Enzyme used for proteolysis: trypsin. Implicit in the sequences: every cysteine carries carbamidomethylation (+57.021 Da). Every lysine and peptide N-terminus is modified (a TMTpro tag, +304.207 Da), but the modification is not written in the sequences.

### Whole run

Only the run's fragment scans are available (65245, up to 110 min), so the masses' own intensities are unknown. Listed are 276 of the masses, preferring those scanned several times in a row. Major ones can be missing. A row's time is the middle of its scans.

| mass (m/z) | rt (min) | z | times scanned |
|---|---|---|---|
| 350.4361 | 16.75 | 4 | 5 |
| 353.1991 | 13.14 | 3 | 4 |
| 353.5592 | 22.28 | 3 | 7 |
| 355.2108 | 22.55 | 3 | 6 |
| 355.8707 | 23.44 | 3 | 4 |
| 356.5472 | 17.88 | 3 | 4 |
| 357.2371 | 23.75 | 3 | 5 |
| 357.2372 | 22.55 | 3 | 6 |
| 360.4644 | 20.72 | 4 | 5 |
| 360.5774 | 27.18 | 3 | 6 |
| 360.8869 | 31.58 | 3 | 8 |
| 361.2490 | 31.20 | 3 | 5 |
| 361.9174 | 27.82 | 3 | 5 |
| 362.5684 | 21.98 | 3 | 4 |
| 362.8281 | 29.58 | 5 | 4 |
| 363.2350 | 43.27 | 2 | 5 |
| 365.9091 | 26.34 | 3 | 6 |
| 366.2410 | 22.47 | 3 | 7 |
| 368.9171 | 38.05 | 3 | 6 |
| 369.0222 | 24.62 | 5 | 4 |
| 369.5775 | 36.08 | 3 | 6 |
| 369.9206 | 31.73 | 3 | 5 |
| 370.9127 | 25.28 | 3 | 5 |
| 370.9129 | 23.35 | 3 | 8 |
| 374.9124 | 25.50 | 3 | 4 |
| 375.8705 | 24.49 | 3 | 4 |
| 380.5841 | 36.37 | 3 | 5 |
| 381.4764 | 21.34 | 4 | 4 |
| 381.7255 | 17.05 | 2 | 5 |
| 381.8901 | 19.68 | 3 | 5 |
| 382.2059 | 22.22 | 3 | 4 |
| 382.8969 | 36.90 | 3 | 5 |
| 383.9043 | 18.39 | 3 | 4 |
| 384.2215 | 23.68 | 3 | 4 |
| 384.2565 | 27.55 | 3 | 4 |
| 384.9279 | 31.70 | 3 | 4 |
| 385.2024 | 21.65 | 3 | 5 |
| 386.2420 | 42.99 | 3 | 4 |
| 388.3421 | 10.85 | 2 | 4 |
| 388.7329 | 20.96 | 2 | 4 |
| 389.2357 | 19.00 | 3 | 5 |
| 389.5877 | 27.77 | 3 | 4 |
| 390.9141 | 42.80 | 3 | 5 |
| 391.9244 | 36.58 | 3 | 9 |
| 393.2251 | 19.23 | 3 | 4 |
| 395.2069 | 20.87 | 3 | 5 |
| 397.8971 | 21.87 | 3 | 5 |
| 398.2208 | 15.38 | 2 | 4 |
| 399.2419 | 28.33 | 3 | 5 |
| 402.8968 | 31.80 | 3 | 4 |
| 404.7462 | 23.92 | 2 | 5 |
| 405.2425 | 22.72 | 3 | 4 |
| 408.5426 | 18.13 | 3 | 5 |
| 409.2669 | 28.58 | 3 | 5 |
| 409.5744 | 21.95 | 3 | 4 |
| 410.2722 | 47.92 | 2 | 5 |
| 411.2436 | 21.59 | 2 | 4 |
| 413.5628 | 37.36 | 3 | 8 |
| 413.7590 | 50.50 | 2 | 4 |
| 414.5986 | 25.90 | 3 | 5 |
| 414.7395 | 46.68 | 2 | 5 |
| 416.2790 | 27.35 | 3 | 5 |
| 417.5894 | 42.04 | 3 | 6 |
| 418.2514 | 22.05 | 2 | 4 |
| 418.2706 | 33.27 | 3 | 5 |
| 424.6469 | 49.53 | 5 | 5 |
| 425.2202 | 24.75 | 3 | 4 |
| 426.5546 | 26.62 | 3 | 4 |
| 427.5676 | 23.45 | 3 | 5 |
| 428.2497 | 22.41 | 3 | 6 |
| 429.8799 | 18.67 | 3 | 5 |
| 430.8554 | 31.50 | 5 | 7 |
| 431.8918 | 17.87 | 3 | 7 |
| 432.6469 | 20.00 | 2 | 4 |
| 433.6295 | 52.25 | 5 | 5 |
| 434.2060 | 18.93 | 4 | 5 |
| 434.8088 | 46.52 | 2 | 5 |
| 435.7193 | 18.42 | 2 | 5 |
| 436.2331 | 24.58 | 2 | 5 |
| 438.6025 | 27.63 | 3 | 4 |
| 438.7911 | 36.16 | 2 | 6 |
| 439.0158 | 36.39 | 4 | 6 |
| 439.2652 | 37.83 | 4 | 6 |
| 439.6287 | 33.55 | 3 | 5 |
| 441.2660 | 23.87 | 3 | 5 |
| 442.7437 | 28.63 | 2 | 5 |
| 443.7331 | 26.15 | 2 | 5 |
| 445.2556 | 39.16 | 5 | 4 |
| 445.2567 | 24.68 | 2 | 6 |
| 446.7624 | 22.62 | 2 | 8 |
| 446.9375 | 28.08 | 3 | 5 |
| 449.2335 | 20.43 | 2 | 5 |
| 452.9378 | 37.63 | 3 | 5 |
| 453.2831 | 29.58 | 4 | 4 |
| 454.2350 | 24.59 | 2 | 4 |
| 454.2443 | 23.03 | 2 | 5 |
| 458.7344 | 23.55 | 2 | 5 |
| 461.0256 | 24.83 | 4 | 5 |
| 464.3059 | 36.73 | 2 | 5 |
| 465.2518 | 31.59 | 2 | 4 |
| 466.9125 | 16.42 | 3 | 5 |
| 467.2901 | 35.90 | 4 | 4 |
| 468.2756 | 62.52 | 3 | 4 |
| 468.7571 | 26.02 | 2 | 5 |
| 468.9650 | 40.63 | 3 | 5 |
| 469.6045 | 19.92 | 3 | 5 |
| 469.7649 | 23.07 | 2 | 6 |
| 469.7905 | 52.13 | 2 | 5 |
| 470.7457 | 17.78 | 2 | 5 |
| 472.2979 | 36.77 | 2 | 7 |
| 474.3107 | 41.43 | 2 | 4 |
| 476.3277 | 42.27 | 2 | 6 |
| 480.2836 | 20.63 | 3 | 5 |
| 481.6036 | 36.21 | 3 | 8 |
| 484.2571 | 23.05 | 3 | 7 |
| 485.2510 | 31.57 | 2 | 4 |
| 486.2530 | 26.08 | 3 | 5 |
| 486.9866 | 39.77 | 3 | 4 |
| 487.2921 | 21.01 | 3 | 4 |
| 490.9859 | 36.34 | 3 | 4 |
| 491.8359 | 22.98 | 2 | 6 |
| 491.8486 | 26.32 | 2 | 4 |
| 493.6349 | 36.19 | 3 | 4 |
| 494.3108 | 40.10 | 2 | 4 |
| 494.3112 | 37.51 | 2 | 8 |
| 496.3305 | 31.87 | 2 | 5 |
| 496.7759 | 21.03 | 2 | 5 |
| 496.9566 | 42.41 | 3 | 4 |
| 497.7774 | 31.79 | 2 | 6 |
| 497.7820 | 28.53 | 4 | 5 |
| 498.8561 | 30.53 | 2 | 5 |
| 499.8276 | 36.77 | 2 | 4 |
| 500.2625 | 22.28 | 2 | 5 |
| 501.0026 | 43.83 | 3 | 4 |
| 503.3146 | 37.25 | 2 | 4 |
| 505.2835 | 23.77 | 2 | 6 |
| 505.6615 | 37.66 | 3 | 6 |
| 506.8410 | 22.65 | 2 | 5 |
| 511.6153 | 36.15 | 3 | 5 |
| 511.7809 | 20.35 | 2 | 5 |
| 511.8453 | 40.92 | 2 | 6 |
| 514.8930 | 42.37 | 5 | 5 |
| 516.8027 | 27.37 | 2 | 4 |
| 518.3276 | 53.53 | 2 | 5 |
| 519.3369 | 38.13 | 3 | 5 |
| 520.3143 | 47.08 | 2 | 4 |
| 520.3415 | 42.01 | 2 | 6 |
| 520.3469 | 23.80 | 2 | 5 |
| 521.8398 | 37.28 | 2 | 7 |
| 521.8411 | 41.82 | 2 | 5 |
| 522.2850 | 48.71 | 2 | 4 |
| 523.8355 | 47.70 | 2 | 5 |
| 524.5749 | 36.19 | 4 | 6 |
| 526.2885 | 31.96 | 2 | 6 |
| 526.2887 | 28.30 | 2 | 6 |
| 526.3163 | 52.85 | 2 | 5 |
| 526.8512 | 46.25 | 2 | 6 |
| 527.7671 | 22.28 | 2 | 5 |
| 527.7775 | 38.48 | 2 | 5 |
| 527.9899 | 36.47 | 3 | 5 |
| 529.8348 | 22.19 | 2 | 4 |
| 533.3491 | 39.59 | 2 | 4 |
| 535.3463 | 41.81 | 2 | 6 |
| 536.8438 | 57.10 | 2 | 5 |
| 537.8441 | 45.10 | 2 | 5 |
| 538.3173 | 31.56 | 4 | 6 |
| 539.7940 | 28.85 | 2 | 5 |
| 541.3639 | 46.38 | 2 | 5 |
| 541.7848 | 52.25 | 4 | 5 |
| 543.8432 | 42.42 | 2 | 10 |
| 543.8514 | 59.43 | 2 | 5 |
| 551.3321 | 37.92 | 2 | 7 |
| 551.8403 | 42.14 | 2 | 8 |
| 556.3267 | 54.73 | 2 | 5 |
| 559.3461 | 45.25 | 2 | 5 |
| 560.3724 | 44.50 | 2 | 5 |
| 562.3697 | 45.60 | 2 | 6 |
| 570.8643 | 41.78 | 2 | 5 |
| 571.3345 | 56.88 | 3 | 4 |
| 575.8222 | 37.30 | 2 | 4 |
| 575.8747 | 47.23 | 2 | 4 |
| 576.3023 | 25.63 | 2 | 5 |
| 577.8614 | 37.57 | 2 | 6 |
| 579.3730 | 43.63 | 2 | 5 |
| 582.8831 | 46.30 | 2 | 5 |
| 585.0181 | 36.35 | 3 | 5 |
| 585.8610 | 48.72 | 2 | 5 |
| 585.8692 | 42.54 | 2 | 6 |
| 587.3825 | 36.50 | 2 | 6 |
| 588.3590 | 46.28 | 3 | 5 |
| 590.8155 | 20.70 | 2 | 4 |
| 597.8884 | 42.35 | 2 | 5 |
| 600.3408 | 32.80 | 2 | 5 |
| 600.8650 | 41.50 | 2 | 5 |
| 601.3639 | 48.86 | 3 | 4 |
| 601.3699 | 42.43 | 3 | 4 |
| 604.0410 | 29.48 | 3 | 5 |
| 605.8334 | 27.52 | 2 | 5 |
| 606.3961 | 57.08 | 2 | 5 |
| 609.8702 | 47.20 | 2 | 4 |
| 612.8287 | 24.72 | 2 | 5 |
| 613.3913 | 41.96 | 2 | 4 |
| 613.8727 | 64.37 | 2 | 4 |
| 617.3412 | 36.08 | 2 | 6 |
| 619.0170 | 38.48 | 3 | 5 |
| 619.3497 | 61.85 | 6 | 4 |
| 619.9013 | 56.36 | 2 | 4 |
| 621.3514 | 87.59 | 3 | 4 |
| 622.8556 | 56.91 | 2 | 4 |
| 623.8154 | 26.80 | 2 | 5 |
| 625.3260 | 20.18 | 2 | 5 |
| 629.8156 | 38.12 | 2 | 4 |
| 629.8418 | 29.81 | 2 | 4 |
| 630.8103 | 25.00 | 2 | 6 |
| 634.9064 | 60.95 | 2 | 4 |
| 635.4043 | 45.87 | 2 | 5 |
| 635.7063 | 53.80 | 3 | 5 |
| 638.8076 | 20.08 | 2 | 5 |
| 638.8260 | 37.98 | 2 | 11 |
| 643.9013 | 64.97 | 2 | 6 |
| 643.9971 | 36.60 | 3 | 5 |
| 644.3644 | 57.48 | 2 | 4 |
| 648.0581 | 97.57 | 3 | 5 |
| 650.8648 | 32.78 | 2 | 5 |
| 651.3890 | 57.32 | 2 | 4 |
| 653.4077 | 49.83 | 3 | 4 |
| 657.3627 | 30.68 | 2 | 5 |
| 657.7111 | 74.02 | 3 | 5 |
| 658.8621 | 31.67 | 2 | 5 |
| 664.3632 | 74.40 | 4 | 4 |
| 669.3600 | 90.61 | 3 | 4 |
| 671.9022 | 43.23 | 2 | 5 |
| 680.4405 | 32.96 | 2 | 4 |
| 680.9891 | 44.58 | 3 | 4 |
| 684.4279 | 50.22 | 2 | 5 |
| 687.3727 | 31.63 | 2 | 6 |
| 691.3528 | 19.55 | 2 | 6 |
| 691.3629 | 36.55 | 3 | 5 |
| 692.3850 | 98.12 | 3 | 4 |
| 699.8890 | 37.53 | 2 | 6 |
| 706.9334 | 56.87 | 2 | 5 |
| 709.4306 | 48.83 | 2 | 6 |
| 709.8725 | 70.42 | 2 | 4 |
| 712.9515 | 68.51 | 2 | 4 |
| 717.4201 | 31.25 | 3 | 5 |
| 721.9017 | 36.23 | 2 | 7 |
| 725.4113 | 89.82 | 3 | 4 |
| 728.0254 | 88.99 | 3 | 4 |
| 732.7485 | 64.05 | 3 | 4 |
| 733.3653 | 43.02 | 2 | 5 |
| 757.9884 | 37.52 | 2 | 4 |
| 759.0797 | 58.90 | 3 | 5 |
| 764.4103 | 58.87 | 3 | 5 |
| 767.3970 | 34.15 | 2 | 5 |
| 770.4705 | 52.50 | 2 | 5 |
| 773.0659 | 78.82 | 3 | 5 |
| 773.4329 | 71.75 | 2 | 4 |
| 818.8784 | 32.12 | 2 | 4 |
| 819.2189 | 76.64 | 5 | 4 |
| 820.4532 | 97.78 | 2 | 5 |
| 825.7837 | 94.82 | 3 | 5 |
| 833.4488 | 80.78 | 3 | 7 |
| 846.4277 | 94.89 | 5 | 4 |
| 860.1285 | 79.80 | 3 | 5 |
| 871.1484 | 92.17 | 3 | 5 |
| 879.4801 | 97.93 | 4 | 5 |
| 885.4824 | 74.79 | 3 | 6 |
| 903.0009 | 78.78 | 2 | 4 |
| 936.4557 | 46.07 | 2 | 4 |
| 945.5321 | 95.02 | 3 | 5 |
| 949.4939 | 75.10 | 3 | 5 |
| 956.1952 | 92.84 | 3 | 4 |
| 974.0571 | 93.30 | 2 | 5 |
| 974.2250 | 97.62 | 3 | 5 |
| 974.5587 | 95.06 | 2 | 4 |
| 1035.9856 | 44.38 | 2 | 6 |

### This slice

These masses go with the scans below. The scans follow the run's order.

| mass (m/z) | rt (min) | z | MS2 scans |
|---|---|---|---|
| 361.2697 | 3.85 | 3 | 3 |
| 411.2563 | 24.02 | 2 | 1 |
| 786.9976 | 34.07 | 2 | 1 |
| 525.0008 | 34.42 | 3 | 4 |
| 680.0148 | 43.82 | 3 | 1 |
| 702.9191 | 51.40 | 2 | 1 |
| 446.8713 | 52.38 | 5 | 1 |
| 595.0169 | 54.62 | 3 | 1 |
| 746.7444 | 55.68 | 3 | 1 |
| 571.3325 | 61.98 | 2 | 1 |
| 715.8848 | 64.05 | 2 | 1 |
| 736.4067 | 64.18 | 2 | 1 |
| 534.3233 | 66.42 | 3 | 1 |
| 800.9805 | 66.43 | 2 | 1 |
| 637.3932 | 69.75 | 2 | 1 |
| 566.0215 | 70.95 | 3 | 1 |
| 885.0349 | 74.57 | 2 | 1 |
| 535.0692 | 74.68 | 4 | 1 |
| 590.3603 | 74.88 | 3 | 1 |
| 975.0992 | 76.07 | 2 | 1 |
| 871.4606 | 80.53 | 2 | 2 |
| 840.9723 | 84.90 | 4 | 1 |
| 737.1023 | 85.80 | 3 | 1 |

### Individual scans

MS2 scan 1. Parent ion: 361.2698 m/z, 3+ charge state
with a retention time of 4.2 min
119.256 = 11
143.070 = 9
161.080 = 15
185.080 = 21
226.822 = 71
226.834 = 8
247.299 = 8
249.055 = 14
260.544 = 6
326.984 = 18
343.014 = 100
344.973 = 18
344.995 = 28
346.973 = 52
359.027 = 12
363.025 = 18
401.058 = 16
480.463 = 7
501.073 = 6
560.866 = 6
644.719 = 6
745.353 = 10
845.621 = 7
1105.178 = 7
Interpreted peaks: none made
Potential peptides: unidentified

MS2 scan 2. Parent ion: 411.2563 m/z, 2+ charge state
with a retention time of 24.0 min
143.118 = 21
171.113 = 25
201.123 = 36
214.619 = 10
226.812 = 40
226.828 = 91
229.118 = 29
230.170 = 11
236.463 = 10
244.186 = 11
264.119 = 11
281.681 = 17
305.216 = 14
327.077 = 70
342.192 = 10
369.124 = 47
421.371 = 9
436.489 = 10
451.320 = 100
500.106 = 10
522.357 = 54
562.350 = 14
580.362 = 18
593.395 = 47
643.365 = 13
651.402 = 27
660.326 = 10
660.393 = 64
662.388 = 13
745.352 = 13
Interpreted peaks: none made
Potential peptides: none found

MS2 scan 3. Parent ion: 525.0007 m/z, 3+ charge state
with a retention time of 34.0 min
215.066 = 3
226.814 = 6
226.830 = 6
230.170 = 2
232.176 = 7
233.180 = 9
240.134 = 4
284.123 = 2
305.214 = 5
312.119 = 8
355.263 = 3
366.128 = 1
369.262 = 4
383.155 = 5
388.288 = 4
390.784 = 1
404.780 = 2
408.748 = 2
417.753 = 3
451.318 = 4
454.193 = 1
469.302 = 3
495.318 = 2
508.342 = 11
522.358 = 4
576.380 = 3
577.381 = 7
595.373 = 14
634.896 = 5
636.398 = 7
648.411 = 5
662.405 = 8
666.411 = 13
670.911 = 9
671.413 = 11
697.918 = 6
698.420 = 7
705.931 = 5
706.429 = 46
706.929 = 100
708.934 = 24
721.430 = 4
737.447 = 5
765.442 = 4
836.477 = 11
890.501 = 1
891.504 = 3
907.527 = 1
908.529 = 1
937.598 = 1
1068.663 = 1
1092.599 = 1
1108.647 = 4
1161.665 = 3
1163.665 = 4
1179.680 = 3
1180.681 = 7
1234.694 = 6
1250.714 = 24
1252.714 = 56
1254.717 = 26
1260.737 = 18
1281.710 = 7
Interpreted peaks: 451.318 = y1, 522.358 = y2, 765.442 = y5, 836.477 = y6, 369.262 = b1++, 404.780 = b2++, 305.214 = tag ion
Potential peptides: {"KAGEGAK": "weak, 55%", "KAEGGAK": "very weak, 35%"}
Two adjacent residues could be the other way round.

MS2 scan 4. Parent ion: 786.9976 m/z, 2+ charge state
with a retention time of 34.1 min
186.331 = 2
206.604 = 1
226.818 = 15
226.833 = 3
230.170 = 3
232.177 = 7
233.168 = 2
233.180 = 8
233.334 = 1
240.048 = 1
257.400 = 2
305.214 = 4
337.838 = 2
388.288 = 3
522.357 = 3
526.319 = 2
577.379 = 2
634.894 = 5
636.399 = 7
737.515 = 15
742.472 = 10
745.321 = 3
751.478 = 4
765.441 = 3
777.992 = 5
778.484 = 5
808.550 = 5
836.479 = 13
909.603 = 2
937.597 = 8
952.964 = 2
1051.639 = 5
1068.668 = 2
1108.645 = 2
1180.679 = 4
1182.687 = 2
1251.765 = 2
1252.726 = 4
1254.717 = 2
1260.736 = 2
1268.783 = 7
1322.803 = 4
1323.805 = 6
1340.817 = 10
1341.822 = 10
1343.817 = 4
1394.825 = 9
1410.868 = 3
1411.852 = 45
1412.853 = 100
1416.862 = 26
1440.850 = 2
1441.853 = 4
Interpreted peaks: 522.357 = y2, 765.441 = y5, 836.479 = y6, 737.515 = b1, 808.550 = b2, 1051.639 = b5, 526.319 = b5++, 777.992 = precursor-H2O++, 778.484 = precursor-NH3++, 305.214 = tag ion
Potential peptides: {"KAGEGAK": "weak, 45%", "KAEGGAK": "very weak, 20%", "other": "very weak, 35%"}
Two adjacent residues could be the other way round.

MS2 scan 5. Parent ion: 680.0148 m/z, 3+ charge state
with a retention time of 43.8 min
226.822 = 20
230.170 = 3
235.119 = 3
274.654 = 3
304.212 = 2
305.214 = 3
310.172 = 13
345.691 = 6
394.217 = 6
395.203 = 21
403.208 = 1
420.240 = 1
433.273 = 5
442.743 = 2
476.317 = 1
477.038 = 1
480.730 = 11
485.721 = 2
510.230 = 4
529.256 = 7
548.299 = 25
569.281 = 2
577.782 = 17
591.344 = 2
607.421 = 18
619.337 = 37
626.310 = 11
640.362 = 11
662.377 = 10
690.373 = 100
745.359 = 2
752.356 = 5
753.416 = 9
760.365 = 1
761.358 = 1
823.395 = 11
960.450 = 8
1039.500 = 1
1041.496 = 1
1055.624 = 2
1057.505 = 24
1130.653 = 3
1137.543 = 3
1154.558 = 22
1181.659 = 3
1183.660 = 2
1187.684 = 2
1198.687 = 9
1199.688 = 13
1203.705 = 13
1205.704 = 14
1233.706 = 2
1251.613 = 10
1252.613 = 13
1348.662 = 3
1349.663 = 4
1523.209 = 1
Interpreted peaks: 395.203 = y3, 510.230 = y4, 752.356 = y6, 823.395 = y7, 960.450 = y8, 480.730 = y8++, 1057.505 = y9, 529.256 = y9++, 1154.558 = y10, 577.782 = y10++, 1251.613 = y11, 626.310 = y11++, 1348.662 = y12, 433.273 = b1, 548.299 = b2, 619.337 = b3, 690.373 = b4, 1039.500 = y9-H2O, 591.344 = a3, 662.377 = a4, 235.119 = int. PH, 403.208 = int. PPHA, 305.214 = tag ion, 1252.613 = y11 iso1, 1349.663 = y12 iso1
Potential peptides: {"QDAAPPPPHAIEDGYR": "very strong, 99%"}

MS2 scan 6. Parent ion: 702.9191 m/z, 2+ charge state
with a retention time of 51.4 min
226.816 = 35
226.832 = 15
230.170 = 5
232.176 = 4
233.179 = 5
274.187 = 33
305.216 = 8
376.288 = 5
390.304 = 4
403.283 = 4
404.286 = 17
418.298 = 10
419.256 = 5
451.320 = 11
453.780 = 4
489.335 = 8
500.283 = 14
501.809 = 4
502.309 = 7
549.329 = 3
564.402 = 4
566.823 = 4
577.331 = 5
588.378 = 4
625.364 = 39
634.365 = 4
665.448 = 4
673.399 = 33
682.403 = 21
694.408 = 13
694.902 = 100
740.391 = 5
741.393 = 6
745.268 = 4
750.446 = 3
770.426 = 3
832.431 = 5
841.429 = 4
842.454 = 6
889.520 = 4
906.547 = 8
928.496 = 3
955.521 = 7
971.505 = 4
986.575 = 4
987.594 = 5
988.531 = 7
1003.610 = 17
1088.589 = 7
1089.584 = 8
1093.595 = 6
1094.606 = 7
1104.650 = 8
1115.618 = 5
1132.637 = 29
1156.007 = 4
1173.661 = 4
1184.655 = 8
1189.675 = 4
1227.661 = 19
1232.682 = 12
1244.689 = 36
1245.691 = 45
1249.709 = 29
Interpreted peaks: 451.320 = y1, 564.402 = y2, 665.448 = y3, 986.575 = y6, 419.256 = b1, 577.331 = b3, 740.391 = b4, 841.429 = b5, 549.329 = a3, 694.408 = precursor-NH3++, 305.216 = tag ion
Potential peptides: {"NSAYTLK": "strong, 90%"}

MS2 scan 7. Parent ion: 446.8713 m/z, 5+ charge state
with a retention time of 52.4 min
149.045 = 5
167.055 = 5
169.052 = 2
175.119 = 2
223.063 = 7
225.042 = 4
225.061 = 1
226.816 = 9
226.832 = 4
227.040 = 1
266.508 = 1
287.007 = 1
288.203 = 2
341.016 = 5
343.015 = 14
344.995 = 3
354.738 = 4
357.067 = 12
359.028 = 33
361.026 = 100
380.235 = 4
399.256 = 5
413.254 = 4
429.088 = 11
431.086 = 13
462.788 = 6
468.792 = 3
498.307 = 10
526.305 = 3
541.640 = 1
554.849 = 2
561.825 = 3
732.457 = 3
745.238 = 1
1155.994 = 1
Interpreted peaks: 354.738 = y3++, 468.792 = y5++, 526.305 = y6++, 561.825 = y7++, 413.254 = b4++, 462.788 = b5++, 498.307 = b6++, 554.849 = b7++
Potential peptides: {"RHNIVAIADIDTRK": "strong, 90%"}

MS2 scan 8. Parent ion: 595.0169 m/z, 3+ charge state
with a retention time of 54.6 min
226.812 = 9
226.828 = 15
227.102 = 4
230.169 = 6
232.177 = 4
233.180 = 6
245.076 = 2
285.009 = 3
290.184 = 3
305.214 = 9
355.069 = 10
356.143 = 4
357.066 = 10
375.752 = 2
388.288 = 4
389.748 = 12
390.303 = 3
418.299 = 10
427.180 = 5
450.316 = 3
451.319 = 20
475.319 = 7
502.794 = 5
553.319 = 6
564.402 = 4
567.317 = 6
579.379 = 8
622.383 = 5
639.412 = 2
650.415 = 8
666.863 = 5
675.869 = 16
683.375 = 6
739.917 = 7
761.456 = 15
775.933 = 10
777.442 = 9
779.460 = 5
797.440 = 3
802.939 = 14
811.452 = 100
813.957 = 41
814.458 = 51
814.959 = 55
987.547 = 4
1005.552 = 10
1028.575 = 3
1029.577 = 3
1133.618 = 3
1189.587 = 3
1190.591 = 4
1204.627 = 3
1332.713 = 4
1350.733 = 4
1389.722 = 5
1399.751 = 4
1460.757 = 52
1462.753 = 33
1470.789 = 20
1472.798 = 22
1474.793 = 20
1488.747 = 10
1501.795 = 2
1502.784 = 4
Interpreted peaks: 451.319 = y1, 579.379 = y2, 650.415 = y3, 779.460 = y4, 1005.552 = y6, 683.375 = y9++, 418.299 = b1, 475.319 = b2, 622.383 = b3, 389.748 = b4++, 502.794 = b6++, 1133.618 = b7, 567.317 = b7++, 1332.713 = b9, 666.863 = b9++, 761.456 = b4-NH3, 987.547 = b6-NH3, 390.303 = a1, 305.214 = tag ion
Potential peptides: {"LGFRPEEAQK": "very strong, 99%"}

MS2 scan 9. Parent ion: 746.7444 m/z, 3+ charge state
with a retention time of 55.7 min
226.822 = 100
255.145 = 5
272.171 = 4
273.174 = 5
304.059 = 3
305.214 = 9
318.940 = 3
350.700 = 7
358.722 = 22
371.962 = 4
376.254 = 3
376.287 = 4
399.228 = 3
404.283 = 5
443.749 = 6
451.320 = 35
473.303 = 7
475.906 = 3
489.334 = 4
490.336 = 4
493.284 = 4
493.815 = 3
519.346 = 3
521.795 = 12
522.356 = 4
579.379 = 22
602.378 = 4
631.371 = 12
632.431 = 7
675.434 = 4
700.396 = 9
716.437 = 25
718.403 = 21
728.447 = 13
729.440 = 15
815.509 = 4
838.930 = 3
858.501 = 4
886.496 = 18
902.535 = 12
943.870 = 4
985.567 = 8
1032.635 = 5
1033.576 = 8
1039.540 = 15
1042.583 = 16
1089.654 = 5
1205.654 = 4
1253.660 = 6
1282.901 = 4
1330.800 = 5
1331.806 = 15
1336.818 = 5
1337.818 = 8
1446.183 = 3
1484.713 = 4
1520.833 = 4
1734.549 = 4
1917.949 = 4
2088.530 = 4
Interpreted peaks: 451.320 = y1, 579.379 = y2, 716.437 = y3, 358.722 = y3++, 815.509 = y4, 902.535 = y5, 1033.576 = y6, 1253.660 = y8, 1520.833 = y11, 473.303 = b2, 631.371 = b4, 718.403 = b5, 886.496 = b7, 985.567 = b8, 1042.583 = b9, 1205.654 = b10, 700.396 = b5-H2O, 858.501 = a7, 305.214 = tag ion
Potential peptides: {"PASASPAVGYMSVHQK": "very strong, 99%"}

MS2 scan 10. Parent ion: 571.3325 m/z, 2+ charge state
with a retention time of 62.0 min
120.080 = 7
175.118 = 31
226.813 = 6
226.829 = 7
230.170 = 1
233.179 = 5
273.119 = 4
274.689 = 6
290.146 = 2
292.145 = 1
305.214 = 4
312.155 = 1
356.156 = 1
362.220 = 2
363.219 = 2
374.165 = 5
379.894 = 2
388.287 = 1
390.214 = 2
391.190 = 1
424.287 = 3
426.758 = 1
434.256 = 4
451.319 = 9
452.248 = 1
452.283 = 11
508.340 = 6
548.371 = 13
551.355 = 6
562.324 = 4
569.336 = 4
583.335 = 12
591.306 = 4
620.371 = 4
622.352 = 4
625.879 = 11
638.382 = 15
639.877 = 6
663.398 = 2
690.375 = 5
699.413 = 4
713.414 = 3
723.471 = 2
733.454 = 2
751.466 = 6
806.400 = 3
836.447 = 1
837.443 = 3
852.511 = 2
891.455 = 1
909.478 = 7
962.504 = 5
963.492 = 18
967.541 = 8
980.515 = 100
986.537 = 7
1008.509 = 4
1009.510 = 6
Interpreted peaks: 175.118 = y1, 290.146 = y2, 391.190 = y3, 591.306 = y5, 690.375 = y6, 452.283 = b1, 551.355 = b2, 638.382 = b3, 751.466 = b4, 852.511 = b5, 967.541 = b6, 273.119 = y2-NH3, 374.165 = y3-NH3, 620.371 = b3-H2O, 733.454 = b4-H2O, 424.287 = a1, 723.471 = a4, 562.324 = precursor-H2O++, 120.080 = imm F, 305.214 = tag ion
Potential peptides: {"FVSLTDR": "very strong, 99%"}

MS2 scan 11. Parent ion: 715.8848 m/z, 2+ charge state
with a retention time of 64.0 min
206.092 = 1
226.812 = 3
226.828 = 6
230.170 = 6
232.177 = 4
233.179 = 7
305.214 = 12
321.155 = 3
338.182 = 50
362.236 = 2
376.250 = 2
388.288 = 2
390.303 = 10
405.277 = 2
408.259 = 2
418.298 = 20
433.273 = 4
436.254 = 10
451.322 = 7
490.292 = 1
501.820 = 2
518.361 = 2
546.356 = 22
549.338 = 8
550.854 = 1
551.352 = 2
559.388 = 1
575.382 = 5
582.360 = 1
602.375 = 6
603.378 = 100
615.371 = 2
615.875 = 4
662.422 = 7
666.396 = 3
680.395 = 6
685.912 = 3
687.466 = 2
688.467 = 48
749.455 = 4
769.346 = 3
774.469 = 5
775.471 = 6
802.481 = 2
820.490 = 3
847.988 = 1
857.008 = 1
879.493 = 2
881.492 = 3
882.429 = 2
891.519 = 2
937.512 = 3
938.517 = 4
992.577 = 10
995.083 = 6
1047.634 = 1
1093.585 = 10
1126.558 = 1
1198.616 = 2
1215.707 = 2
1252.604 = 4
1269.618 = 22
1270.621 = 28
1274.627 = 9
Interpreted peaks: 338.182 = y2, 769.346 = y7, 882.429 = y8, 436.254 = b1, 549.338 = b2, 662.422 = b3, 749.455 = b4, 820.490 = b5, 891.519 = b6, 1093.585 = b8, 321.155 = y2-NH3, 802.481 = b5-H2O, 408.259 = a1, 305.214 = tag ion
Potential peptides: {"MIISAASDYR": "very strong, 99%"}

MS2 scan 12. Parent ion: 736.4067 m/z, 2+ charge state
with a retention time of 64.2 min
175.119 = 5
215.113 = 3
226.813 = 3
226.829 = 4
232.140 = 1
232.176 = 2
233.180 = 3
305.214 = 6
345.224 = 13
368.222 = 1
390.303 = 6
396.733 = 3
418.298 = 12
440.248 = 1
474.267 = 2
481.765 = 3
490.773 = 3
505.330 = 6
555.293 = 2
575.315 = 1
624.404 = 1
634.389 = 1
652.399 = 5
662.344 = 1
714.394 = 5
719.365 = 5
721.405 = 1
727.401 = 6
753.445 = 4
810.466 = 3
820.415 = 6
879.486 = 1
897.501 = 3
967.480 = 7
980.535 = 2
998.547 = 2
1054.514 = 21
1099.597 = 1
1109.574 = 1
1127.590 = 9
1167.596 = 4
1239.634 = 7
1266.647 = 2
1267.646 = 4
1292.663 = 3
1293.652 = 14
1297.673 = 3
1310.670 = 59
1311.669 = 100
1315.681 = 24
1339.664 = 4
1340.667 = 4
Interpreted peaks: 175.119 = y1, 232.140 = y2, 345.224 = y3, 474.267 = y4, 575.315 = y5, 662.344 = y6, 719.365 = y7, 820.415 = y8, 967.480 = y9, 1054.514 = y10, 418.298 = b1, 505.330 = b2, 652.399 = b3, 753.445 = b4, 810.466 = b5, 897.501 = b6, 998.547 = b7, 1127.590 = b8, 215.113 = y2-NH3, 634.389 = b3-H2O, 879.486 = b6-H2O, 980.535 = b7-H2O, 1109.574 = b8-H2O, 390.303 = a1, 624.404 = a3, 1099.597 = a8, 727.401 = precursor-H2O++, 305.214 = tag ion
Potential peptides: {"LSFTGSTEIGR": "very strong, 99%"}

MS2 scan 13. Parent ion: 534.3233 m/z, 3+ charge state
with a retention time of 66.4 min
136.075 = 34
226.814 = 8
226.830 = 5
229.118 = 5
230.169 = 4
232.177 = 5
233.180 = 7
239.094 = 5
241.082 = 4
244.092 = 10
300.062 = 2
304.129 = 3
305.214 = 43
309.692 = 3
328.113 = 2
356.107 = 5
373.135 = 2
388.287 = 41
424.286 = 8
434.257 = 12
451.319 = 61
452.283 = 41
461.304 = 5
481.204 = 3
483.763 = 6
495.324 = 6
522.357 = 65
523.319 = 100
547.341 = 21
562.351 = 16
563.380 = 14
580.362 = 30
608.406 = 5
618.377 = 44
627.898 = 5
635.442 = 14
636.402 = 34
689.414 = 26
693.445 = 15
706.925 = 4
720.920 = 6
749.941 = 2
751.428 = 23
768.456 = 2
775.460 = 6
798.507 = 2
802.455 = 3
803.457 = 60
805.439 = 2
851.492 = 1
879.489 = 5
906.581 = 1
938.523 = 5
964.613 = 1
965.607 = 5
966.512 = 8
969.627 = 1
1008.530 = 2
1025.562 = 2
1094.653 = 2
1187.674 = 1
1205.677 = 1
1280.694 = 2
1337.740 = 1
Interpreted peaks: 451.319 = y1, 522.357 = y2, 635.442 = y3, 798.507 = y4, 434.257 = b1, 547.341 = b2, 618.377 = b3, 689.414 = b4, 803.457 = b5, 966.512 = b6, 775.460 = a5, 938.523 = a6, 136.075 = imm Y, 305.214 = tag ion
Potential peptides: {"ELAANYLAK": "very strong, 99%"}
Further peaks fit a co-eluting peptide: FAIDQEKLEK/4 at m/z 534.07, with 523.319 = b2, 580.362 = y2, 636.402 = b3, 693.445 = y3, 751.428 = b4, 879.489 = b5, 1008.530 = b6

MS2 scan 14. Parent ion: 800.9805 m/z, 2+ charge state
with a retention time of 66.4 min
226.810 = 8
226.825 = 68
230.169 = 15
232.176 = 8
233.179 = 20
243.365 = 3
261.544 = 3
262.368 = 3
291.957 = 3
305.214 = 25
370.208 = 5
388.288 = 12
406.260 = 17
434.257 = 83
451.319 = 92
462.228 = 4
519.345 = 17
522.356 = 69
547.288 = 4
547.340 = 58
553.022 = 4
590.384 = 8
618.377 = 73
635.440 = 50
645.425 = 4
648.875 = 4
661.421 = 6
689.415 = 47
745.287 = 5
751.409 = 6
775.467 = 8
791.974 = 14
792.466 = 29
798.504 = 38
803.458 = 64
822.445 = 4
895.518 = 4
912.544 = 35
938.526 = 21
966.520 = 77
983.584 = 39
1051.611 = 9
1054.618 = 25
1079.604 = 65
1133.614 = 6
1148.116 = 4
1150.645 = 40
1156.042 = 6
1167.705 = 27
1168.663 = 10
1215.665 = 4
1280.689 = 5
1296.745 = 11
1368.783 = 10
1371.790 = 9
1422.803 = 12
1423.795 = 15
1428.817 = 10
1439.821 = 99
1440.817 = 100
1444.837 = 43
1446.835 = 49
Same neutral mass as scan 13, in a different charge state and at about the same time. Shared peaks include that scan's b3, b4, b5, b6, y1, y2, y3 and y4.
Interpreted peaks: 451.319 = y1, 522.356 = y2, 635.440 = y3, 798.504 = y4, 912.544 = y5, 983.584 = y6, 1054.618 = y7, 1167.705 = y8, 434.257 = b1, 547.340 = b2, 618.377 = b3, 689.415 = b4, 803.458 = b5, 966.520 = b6, 1079.604 = b7, 1150.645 = b8, 895.518 = y5-NH3, 1133.614 = b8-NH3, 406.260 = a1, 519.345 = a2, 590.384 = a3, 661.421 = a4, 775.467 = a5, 938.526 = a6, 1051.611 = a7, 791.974 = precursor-H2O++, 792.466 = precursor-NH3++, 370.208 = int. LAAN, 305.214 = tag ion
Potential peptides: {"ELAANYLAK": "very strong, 99%"}

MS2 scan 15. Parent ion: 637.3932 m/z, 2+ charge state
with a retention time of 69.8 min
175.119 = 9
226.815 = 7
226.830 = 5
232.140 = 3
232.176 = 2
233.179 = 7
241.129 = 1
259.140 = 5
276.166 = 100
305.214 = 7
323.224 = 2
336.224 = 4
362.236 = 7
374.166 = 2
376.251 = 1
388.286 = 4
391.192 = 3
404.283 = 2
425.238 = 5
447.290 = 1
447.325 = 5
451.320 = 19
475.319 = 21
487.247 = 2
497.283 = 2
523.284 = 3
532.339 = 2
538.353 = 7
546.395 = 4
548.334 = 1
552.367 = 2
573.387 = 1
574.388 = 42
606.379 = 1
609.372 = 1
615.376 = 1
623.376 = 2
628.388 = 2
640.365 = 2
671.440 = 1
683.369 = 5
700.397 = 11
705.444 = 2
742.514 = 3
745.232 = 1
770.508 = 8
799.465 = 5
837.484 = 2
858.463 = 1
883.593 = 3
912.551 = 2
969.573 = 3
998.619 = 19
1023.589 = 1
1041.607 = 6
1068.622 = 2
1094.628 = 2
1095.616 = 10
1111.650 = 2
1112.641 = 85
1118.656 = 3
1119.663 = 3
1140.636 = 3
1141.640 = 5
Interpreted peaks: 175.119 = y1, 276.166 = y2, 391.192 = y3, 700.397 = y6, 799.465 = y7, 912.551 = y8, 362.236 = b1, 475.319 = b2, 574.388 = b3, 671.440 = b4, 770.508 = b5, 883.593 = b6, 998.619 = b7, 259.140 = y2-NH3, 374.166 = y3-NH3, 487.247 = y4-NH3, 683.369 = y6-NH3, 447.325 = a2, 546.395 = a3, 742.514 = a5, 628.388 = precursor-H2O++, 425.238 = int. PVLD, 305.214 = tag ion
Potential peptides: {"GIVPVLDTR": "very strong, 99%"}

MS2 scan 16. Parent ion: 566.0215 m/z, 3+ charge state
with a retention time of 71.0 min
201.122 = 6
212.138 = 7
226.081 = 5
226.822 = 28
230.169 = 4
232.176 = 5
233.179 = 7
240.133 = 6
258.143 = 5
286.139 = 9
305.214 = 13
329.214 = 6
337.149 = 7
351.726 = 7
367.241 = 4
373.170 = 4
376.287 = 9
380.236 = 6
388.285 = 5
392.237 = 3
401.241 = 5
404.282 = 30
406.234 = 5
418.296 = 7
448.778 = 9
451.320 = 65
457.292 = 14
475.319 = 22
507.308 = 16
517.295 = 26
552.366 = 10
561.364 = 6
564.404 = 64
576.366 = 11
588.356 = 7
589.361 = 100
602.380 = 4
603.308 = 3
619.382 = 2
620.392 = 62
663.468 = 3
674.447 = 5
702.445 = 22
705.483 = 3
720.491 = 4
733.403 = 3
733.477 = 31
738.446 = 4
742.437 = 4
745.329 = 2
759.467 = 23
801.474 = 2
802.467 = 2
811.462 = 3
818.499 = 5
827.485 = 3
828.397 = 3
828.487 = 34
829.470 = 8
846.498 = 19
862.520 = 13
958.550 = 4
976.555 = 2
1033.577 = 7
Interpreted peaks: 451.320 = y1, 564.404 = y2, 663.468 = y3, 720.491 = y4, 507.308 = b2, 620.392 = b3, 733.477 = b4, 862.520 = b5, 976.555 = b6, 1033.577 = b7, 602.380 = b3-H2O, 958.550 = b6-H2O, 705.483 = a4, 305.214 = tag ion
Potential peptides: {"TTLIENGVLK": "very strong, 99%"}

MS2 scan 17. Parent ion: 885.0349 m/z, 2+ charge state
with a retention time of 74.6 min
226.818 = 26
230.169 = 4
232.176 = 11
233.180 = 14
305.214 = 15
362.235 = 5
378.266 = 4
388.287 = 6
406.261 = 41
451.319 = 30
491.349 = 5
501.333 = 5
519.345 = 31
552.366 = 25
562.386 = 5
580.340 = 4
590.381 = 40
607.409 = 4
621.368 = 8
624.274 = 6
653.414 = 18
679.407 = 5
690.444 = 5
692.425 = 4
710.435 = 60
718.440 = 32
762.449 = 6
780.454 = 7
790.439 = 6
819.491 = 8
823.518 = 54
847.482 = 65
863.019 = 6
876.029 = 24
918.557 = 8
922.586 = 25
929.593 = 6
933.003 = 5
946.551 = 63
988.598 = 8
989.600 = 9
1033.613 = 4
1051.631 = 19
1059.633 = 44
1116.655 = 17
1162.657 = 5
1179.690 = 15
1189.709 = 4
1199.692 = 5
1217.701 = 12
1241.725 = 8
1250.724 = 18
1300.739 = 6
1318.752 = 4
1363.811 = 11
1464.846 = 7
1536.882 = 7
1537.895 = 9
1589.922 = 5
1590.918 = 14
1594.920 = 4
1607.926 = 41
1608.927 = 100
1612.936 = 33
Interpreted peaks: 451.319 = y1, 552.366 = y2, 653.414 = y3, 710.435 = y4, 823.518 = y5, 922.586 = y6, 1051.631 = y7, 1179.690 = y8, 1250.724 = y9, 1363.811 = y10, 406.261 = b1, 519.345 = b2, 590.381 = b3, 718.440 = b4, 847.482 = b5, 946.551 = b6, 1059.633 = b7, 1116.655 = b8, 1217.701 = b9, 1318.752 = b10, 692.425 = y4-H2O, 1033.613 = y7-H2O, 1162.657 = y8-NH3, 501.333 = b2-H2O, 1199.692 = b9-H2O, 1300.739 = b10-H2O, 378.266 = a1, 491.349 = a2, 562.386 = a3, 690.444 = a4, 819.491 = a5, 918.557 = a6, 1189.709 = a9, 876.029 = precursor-H2O++, 305.214 = tag ion
Potential peptides: {"TLAQEVLGTTK": "very strong, 99%"}
Further peaks fit a co-eluting peptide: GFAVTPPELTK/2 at m/z 884.53, with 580.340 = b3, 679.407 = b4, 780.454 = b5, 988.598 = y6

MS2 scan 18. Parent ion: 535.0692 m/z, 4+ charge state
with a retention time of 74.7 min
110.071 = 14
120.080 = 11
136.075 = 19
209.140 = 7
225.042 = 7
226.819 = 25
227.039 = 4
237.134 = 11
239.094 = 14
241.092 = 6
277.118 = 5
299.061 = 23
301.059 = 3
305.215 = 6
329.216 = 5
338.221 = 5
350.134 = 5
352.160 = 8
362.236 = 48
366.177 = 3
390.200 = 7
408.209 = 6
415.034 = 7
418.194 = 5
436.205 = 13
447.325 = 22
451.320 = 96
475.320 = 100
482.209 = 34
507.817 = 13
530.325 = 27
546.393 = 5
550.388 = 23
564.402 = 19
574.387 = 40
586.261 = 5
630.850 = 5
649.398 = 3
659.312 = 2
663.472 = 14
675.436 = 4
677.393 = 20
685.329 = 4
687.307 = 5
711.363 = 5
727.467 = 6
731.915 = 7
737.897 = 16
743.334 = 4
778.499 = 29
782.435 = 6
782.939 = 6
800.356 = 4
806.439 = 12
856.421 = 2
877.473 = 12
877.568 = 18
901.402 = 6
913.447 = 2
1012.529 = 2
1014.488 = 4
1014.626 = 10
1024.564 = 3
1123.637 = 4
Interpreted peaks: 451.320 = y1, 550.388 = y2, 663.472 = y3, 778.499 = y4, 877.568 = y5, 1014.626 = y6, 507.817 = y6++, 731.915 = y10++, 782.435 = y11++, 362.236 = b1, 475.320 = b2, 574.387 = b3, 675.436 = b4, 1024.564 = b7, 1123.637 = b8, 630.850 = b9++, 737.897 = b11++, 447.325 = a2, 546.393 = a3, 209.140 = int. VH-CO, 237.134 = int. VH, 350.134 = int. GYE, 352.160 = int. HVD, 366.177 = int. EVH, 110.071 = imm H, 136.075 = imm Y, 305.215 = tag ion, 782.939 = y11++ iso1
Potential peptides: {"GIVTGYEVHVDLVK": "weak, 50%", "GLVTGYEVHVDLVK": "weak, 50%"}
These differ only by I and L, which have the same mass.

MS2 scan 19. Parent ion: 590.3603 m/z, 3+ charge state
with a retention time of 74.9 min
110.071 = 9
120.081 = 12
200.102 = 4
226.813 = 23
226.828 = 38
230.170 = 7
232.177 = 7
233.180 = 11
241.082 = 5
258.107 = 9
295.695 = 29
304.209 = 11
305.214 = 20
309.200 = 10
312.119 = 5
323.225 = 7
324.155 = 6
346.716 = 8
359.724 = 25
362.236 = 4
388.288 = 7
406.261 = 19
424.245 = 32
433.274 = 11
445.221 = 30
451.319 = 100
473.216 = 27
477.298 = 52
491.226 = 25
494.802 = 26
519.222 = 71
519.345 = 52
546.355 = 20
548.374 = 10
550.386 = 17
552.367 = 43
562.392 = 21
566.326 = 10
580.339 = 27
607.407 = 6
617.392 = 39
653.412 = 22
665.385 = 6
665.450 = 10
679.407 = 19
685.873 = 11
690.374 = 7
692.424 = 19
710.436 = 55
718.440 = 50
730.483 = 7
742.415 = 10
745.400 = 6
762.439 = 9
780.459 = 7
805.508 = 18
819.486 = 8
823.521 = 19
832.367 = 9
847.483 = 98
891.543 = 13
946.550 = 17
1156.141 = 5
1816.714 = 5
Same neutral mass as scan 17, at another charge and at about the same time. Recurring here: that scan's b4, b5, b6, y1, y2, y3, y4 and y5.
Interpreted peaks: 451.319 = y1, 552.367 = y2, 653.412 = y3, 710.436 = y4, 823.521 = y5, 406.261 = b1, 519.345 = b2, 718.440 = b4, 847.483 = b5, 946.550 = b6, 692.424 = y4-H2O, 346.716 = y4-H2O++, 805.508 = y5-H2O, 562.392 = a3, 819.486 = a5, 200.102 = int. AQ, 258.107 = int. QE, 305.214 = tag ion
Potential peptides: {"TLAQEVLGTTK": "very strong, 99%"}
Further peaks fit a co-eluting peptide: GFAVTPPELTK/3 at m/z 590.02, with 580.339 = b3, 665.450 = y3, 679.407 = b4, 780.459 = b5, 891.543 = y5

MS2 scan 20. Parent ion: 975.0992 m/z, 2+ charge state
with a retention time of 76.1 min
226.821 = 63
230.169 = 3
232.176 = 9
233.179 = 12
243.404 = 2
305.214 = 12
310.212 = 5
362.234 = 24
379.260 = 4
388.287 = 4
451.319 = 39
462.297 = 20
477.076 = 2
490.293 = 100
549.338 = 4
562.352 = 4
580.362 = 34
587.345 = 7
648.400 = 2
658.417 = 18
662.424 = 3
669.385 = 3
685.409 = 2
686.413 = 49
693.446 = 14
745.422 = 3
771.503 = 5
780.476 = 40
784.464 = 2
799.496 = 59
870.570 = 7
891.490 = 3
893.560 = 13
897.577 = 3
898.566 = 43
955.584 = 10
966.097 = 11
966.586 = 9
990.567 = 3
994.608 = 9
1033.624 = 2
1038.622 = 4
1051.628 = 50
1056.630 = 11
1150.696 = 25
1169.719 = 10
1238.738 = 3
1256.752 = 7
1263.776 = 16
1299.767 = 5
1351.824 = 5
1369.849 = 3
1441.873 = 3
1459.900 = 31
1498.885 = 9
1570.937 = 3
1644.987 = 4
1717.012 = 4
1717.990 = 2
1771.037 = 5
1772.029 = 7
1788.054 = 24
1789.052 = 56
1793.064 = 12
Interpreted peaks: 451.319 = y1, 580.362 = y2, 693.446 = y3, 780.476 = y4, 893.560 = y5, 994.608 = y6, 1051.628 = y7, 1150.696 = y8, 1263.776 = y9, 1459.900 = y11, 362.234 = b1, 490.293 = b2, 587.345 = b3, 686.413 = b4, 799.496 = b5, 898.566 = b6, 955.584 = b7, 1056.630 = b8, 1169.719 = b9, 1256.752 = b10, 1498.885 = b12, 562.352 = y2-H2O, 1033.624 = y7-H2O, 1570.937 = y12-NH3, 669.385 = b4-NH3, 1038.622 = b8-H2O, 1238.738 = b10-H2O, 1351.824 = b11-H2O, 462.297 = a2, 658.417 = a4, 771.503 = a5, 870.570 = a6, 966.097 = precursor-H2O++, 966.586 = precursor-NH3++, 310.212 = int. PVL, 305.214 = tag ion
Potential peptides: {"GQPVLVGTISIEK": "very strong, 99%"}

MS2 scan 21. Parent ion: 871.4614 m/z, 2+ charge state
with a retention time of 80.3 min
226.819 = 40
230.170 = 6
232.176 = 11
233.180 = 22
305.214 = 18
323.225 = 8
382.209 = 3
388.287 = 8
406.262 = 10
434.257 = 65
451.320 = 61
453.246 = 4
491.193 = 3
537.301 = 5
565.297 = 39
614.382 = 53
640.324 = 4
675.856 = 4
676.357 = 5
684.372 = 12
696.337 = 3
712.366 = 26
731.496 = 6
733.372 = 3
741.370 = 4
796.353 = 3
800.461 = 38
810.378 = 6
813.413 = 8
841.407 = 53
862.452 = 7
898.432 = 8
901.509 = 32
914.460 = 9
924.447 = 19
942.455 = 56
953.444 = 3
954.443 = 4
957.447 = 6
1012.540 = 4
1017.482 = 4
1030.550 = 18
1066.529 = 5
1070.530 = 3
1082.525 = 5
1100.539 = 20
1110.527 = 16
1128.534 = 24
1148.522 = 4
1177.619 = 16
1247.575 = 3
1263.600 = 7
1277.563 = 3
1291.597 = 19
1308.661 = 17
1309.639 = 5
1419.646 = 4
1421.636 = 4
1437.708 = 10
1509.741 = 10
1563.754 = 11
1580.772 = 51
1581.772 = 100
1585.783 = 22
Interpreted peaks: 451.320 = y1, 614.382 = y2, 800.461 = y3, 901.509 = y4, 1030.550 = y5, 1177.619 = y6, 1308.661 = y7, 434.257 = b1, 565.297 = b2, 712.366 = b3, 841.407 = b4, 942.455 = b5, 1128.534 = b6, 1291.597 = b7, 1012.540 = y5-H2O, 924.447 = b5-H2O, 1110.527 = b6-H2O, 406.262 = a1, 537.301 = a2, 684.372 = a3, 813.413 = a4, 914.460 = a5, 1100.539 = a6, 1263.600 = a7, 862.452 = precursor-H2O++, 305.214 = tag ion
Potential peptides: {"EMFETWYK": "very strong, 99%"}

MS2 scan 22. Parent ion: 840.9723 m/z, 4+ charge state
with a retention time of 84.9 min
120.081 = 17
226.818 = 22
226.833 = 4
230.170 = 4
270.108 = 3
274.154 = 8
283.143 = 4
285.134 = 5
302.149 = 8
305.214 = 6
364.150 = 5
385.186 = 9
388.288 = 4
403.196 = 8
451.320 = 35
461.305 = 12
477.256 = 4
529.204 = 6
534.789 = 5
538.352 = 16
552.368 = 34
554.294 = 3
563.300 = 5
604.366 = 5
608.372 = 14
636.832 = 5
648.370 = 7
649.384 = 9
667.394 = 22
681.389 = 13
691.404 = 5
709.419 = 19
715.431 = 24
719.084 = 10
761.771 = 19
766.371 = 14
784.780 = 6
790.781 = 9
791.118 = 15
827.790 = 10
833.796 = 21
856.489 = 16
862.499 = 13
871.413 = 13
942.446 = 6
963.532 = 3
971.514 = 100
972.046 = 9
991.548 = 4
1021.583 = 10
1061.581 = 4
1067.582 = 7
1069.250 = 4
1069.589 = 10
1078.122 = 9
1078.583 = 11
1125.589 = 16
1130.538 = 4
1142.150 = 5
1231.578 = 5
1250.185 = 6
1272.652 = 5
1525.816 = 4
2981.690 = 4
Interpreted peaks: 451.320 = y1, 552.368 = y2, 715.431 = y3, 862.499 = y4, 991.548 = y5, 1078.583 = y6, 604.366 = b3, 972.046 = b11++, 648.370 = b11+++, 1021.583 = b12++, 681.389 = b12+++, 1078.122 = b13++, 719.084 = b13+++, 1142.150 = b14++, 761.771 = b14+++, 790.781 = b15+++, 1250.185 = b16++, 833.796 = b16+++, 963.532 = b11-NH3++, 364.150 = int. SEF, 120.081 = imm F, 305.214 = tag ion, 791.118 = b15+++ iso1
Potential peptides: {"EGLPKVDREFYVLQSEFYTK": "very strong, 99%"}

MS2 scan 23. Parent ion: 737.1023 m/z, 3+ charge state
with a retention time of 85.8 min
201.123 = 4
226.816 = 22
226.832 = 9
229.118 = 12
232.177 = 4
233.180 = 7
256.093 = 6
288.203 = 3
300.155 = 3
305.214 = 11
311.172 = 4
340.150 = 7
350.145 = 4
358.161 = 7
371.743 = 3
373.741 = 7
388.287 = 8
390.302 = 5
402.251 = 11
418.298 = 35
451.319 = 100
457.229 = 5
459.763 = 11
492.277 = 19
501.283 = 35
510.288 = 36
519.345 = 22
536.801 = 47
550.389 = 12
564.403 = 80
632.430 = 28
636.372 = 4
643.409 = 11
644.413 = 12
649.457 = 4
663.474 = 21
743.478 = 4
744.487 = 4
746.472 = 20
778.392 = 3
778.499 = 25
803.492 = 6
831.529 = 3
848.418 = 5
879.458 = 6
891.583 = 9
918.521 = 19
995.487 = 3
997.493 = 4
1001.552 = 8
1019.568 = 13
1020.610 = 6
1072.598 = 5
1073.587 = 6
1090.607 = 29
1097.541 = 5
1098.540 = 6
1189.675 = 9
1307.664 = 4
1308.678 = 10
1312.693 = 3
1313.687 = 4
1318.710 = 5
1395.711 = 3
Interpreted peaks: 451.319 = y1, 564.403 = y2, 663.474 = y3, 778.499 = y4, 891.583 = y5, 418.298 = b1, 519.345 = b2, 632.430 = b3, 746.472 = b4, 803.492 = b5, 918.521 = b6, 1019.568 = b7, 1090.607 = b8, 1189.675 = b9, 1318.710 = b10, 1001.552 = b7-H2O, 1072.598 = b8-H2O, 1073.587 = b8-NH3, 390.302 = a1, 201.123 = int. VE-CO, 229.118 = int. VE, 300.155 = int. AVE, 340.150 = int. ELD-H2O, 358.161 = int. ELD, 457.229 = int. VELD, 305.214 = tag ion
Potential peptides: {"LTLNGDTAVELDVLK": "very strong, 99%"}

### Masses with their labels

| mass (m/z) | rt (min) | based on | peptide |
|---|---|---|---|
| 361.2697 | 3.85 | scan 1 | unassigned |
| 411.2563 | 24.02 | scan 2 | unassigned |
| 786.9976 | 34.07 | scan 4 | KAGEGAK (only a guess) |
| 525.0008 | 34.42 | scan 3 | KAGEGAK (uncertain) |
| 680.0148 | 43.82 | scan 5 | QDAAPPPPHAIEDGYR |
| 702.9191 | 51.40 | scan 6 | NSAYTLK |
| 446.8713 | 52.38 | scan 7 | RHNIVAIADIDTRK |
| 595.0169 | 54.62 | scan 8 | LGFRPEEAQK |
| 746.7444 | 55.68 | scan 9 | PASASPAVGYMSVHQK |
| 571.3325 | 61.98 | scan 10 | FVSLTDR |
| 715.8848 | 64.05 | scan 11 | MIISAASDYR |
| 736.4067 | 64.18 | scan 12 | LSFTGSTEIGR |
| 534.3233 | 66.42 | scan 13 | ELAANYLAK |
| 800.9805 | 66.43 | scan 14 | ELAANYLAK |
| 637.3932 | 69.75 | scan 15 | GIVPVLDTR |
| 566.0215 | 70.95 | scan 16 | TTLIENGVLK |
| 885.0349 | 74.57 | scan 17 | TLAQEVLGTTK |
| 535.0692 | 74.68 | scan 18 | GIVTGYEVHVDLVK (I or L uncertain) |
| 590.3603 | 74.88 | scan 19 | TLAQEVLGTTK |
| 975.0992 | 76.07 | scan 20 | GQPVLVGTISIEK |
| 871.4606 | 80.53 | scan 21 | EMFETWYK |
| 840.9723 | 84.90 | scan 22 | EGLPKVDREFYVLQSEFYTK |
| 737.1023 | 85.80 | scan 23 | LTLNGDTAVELDVLK |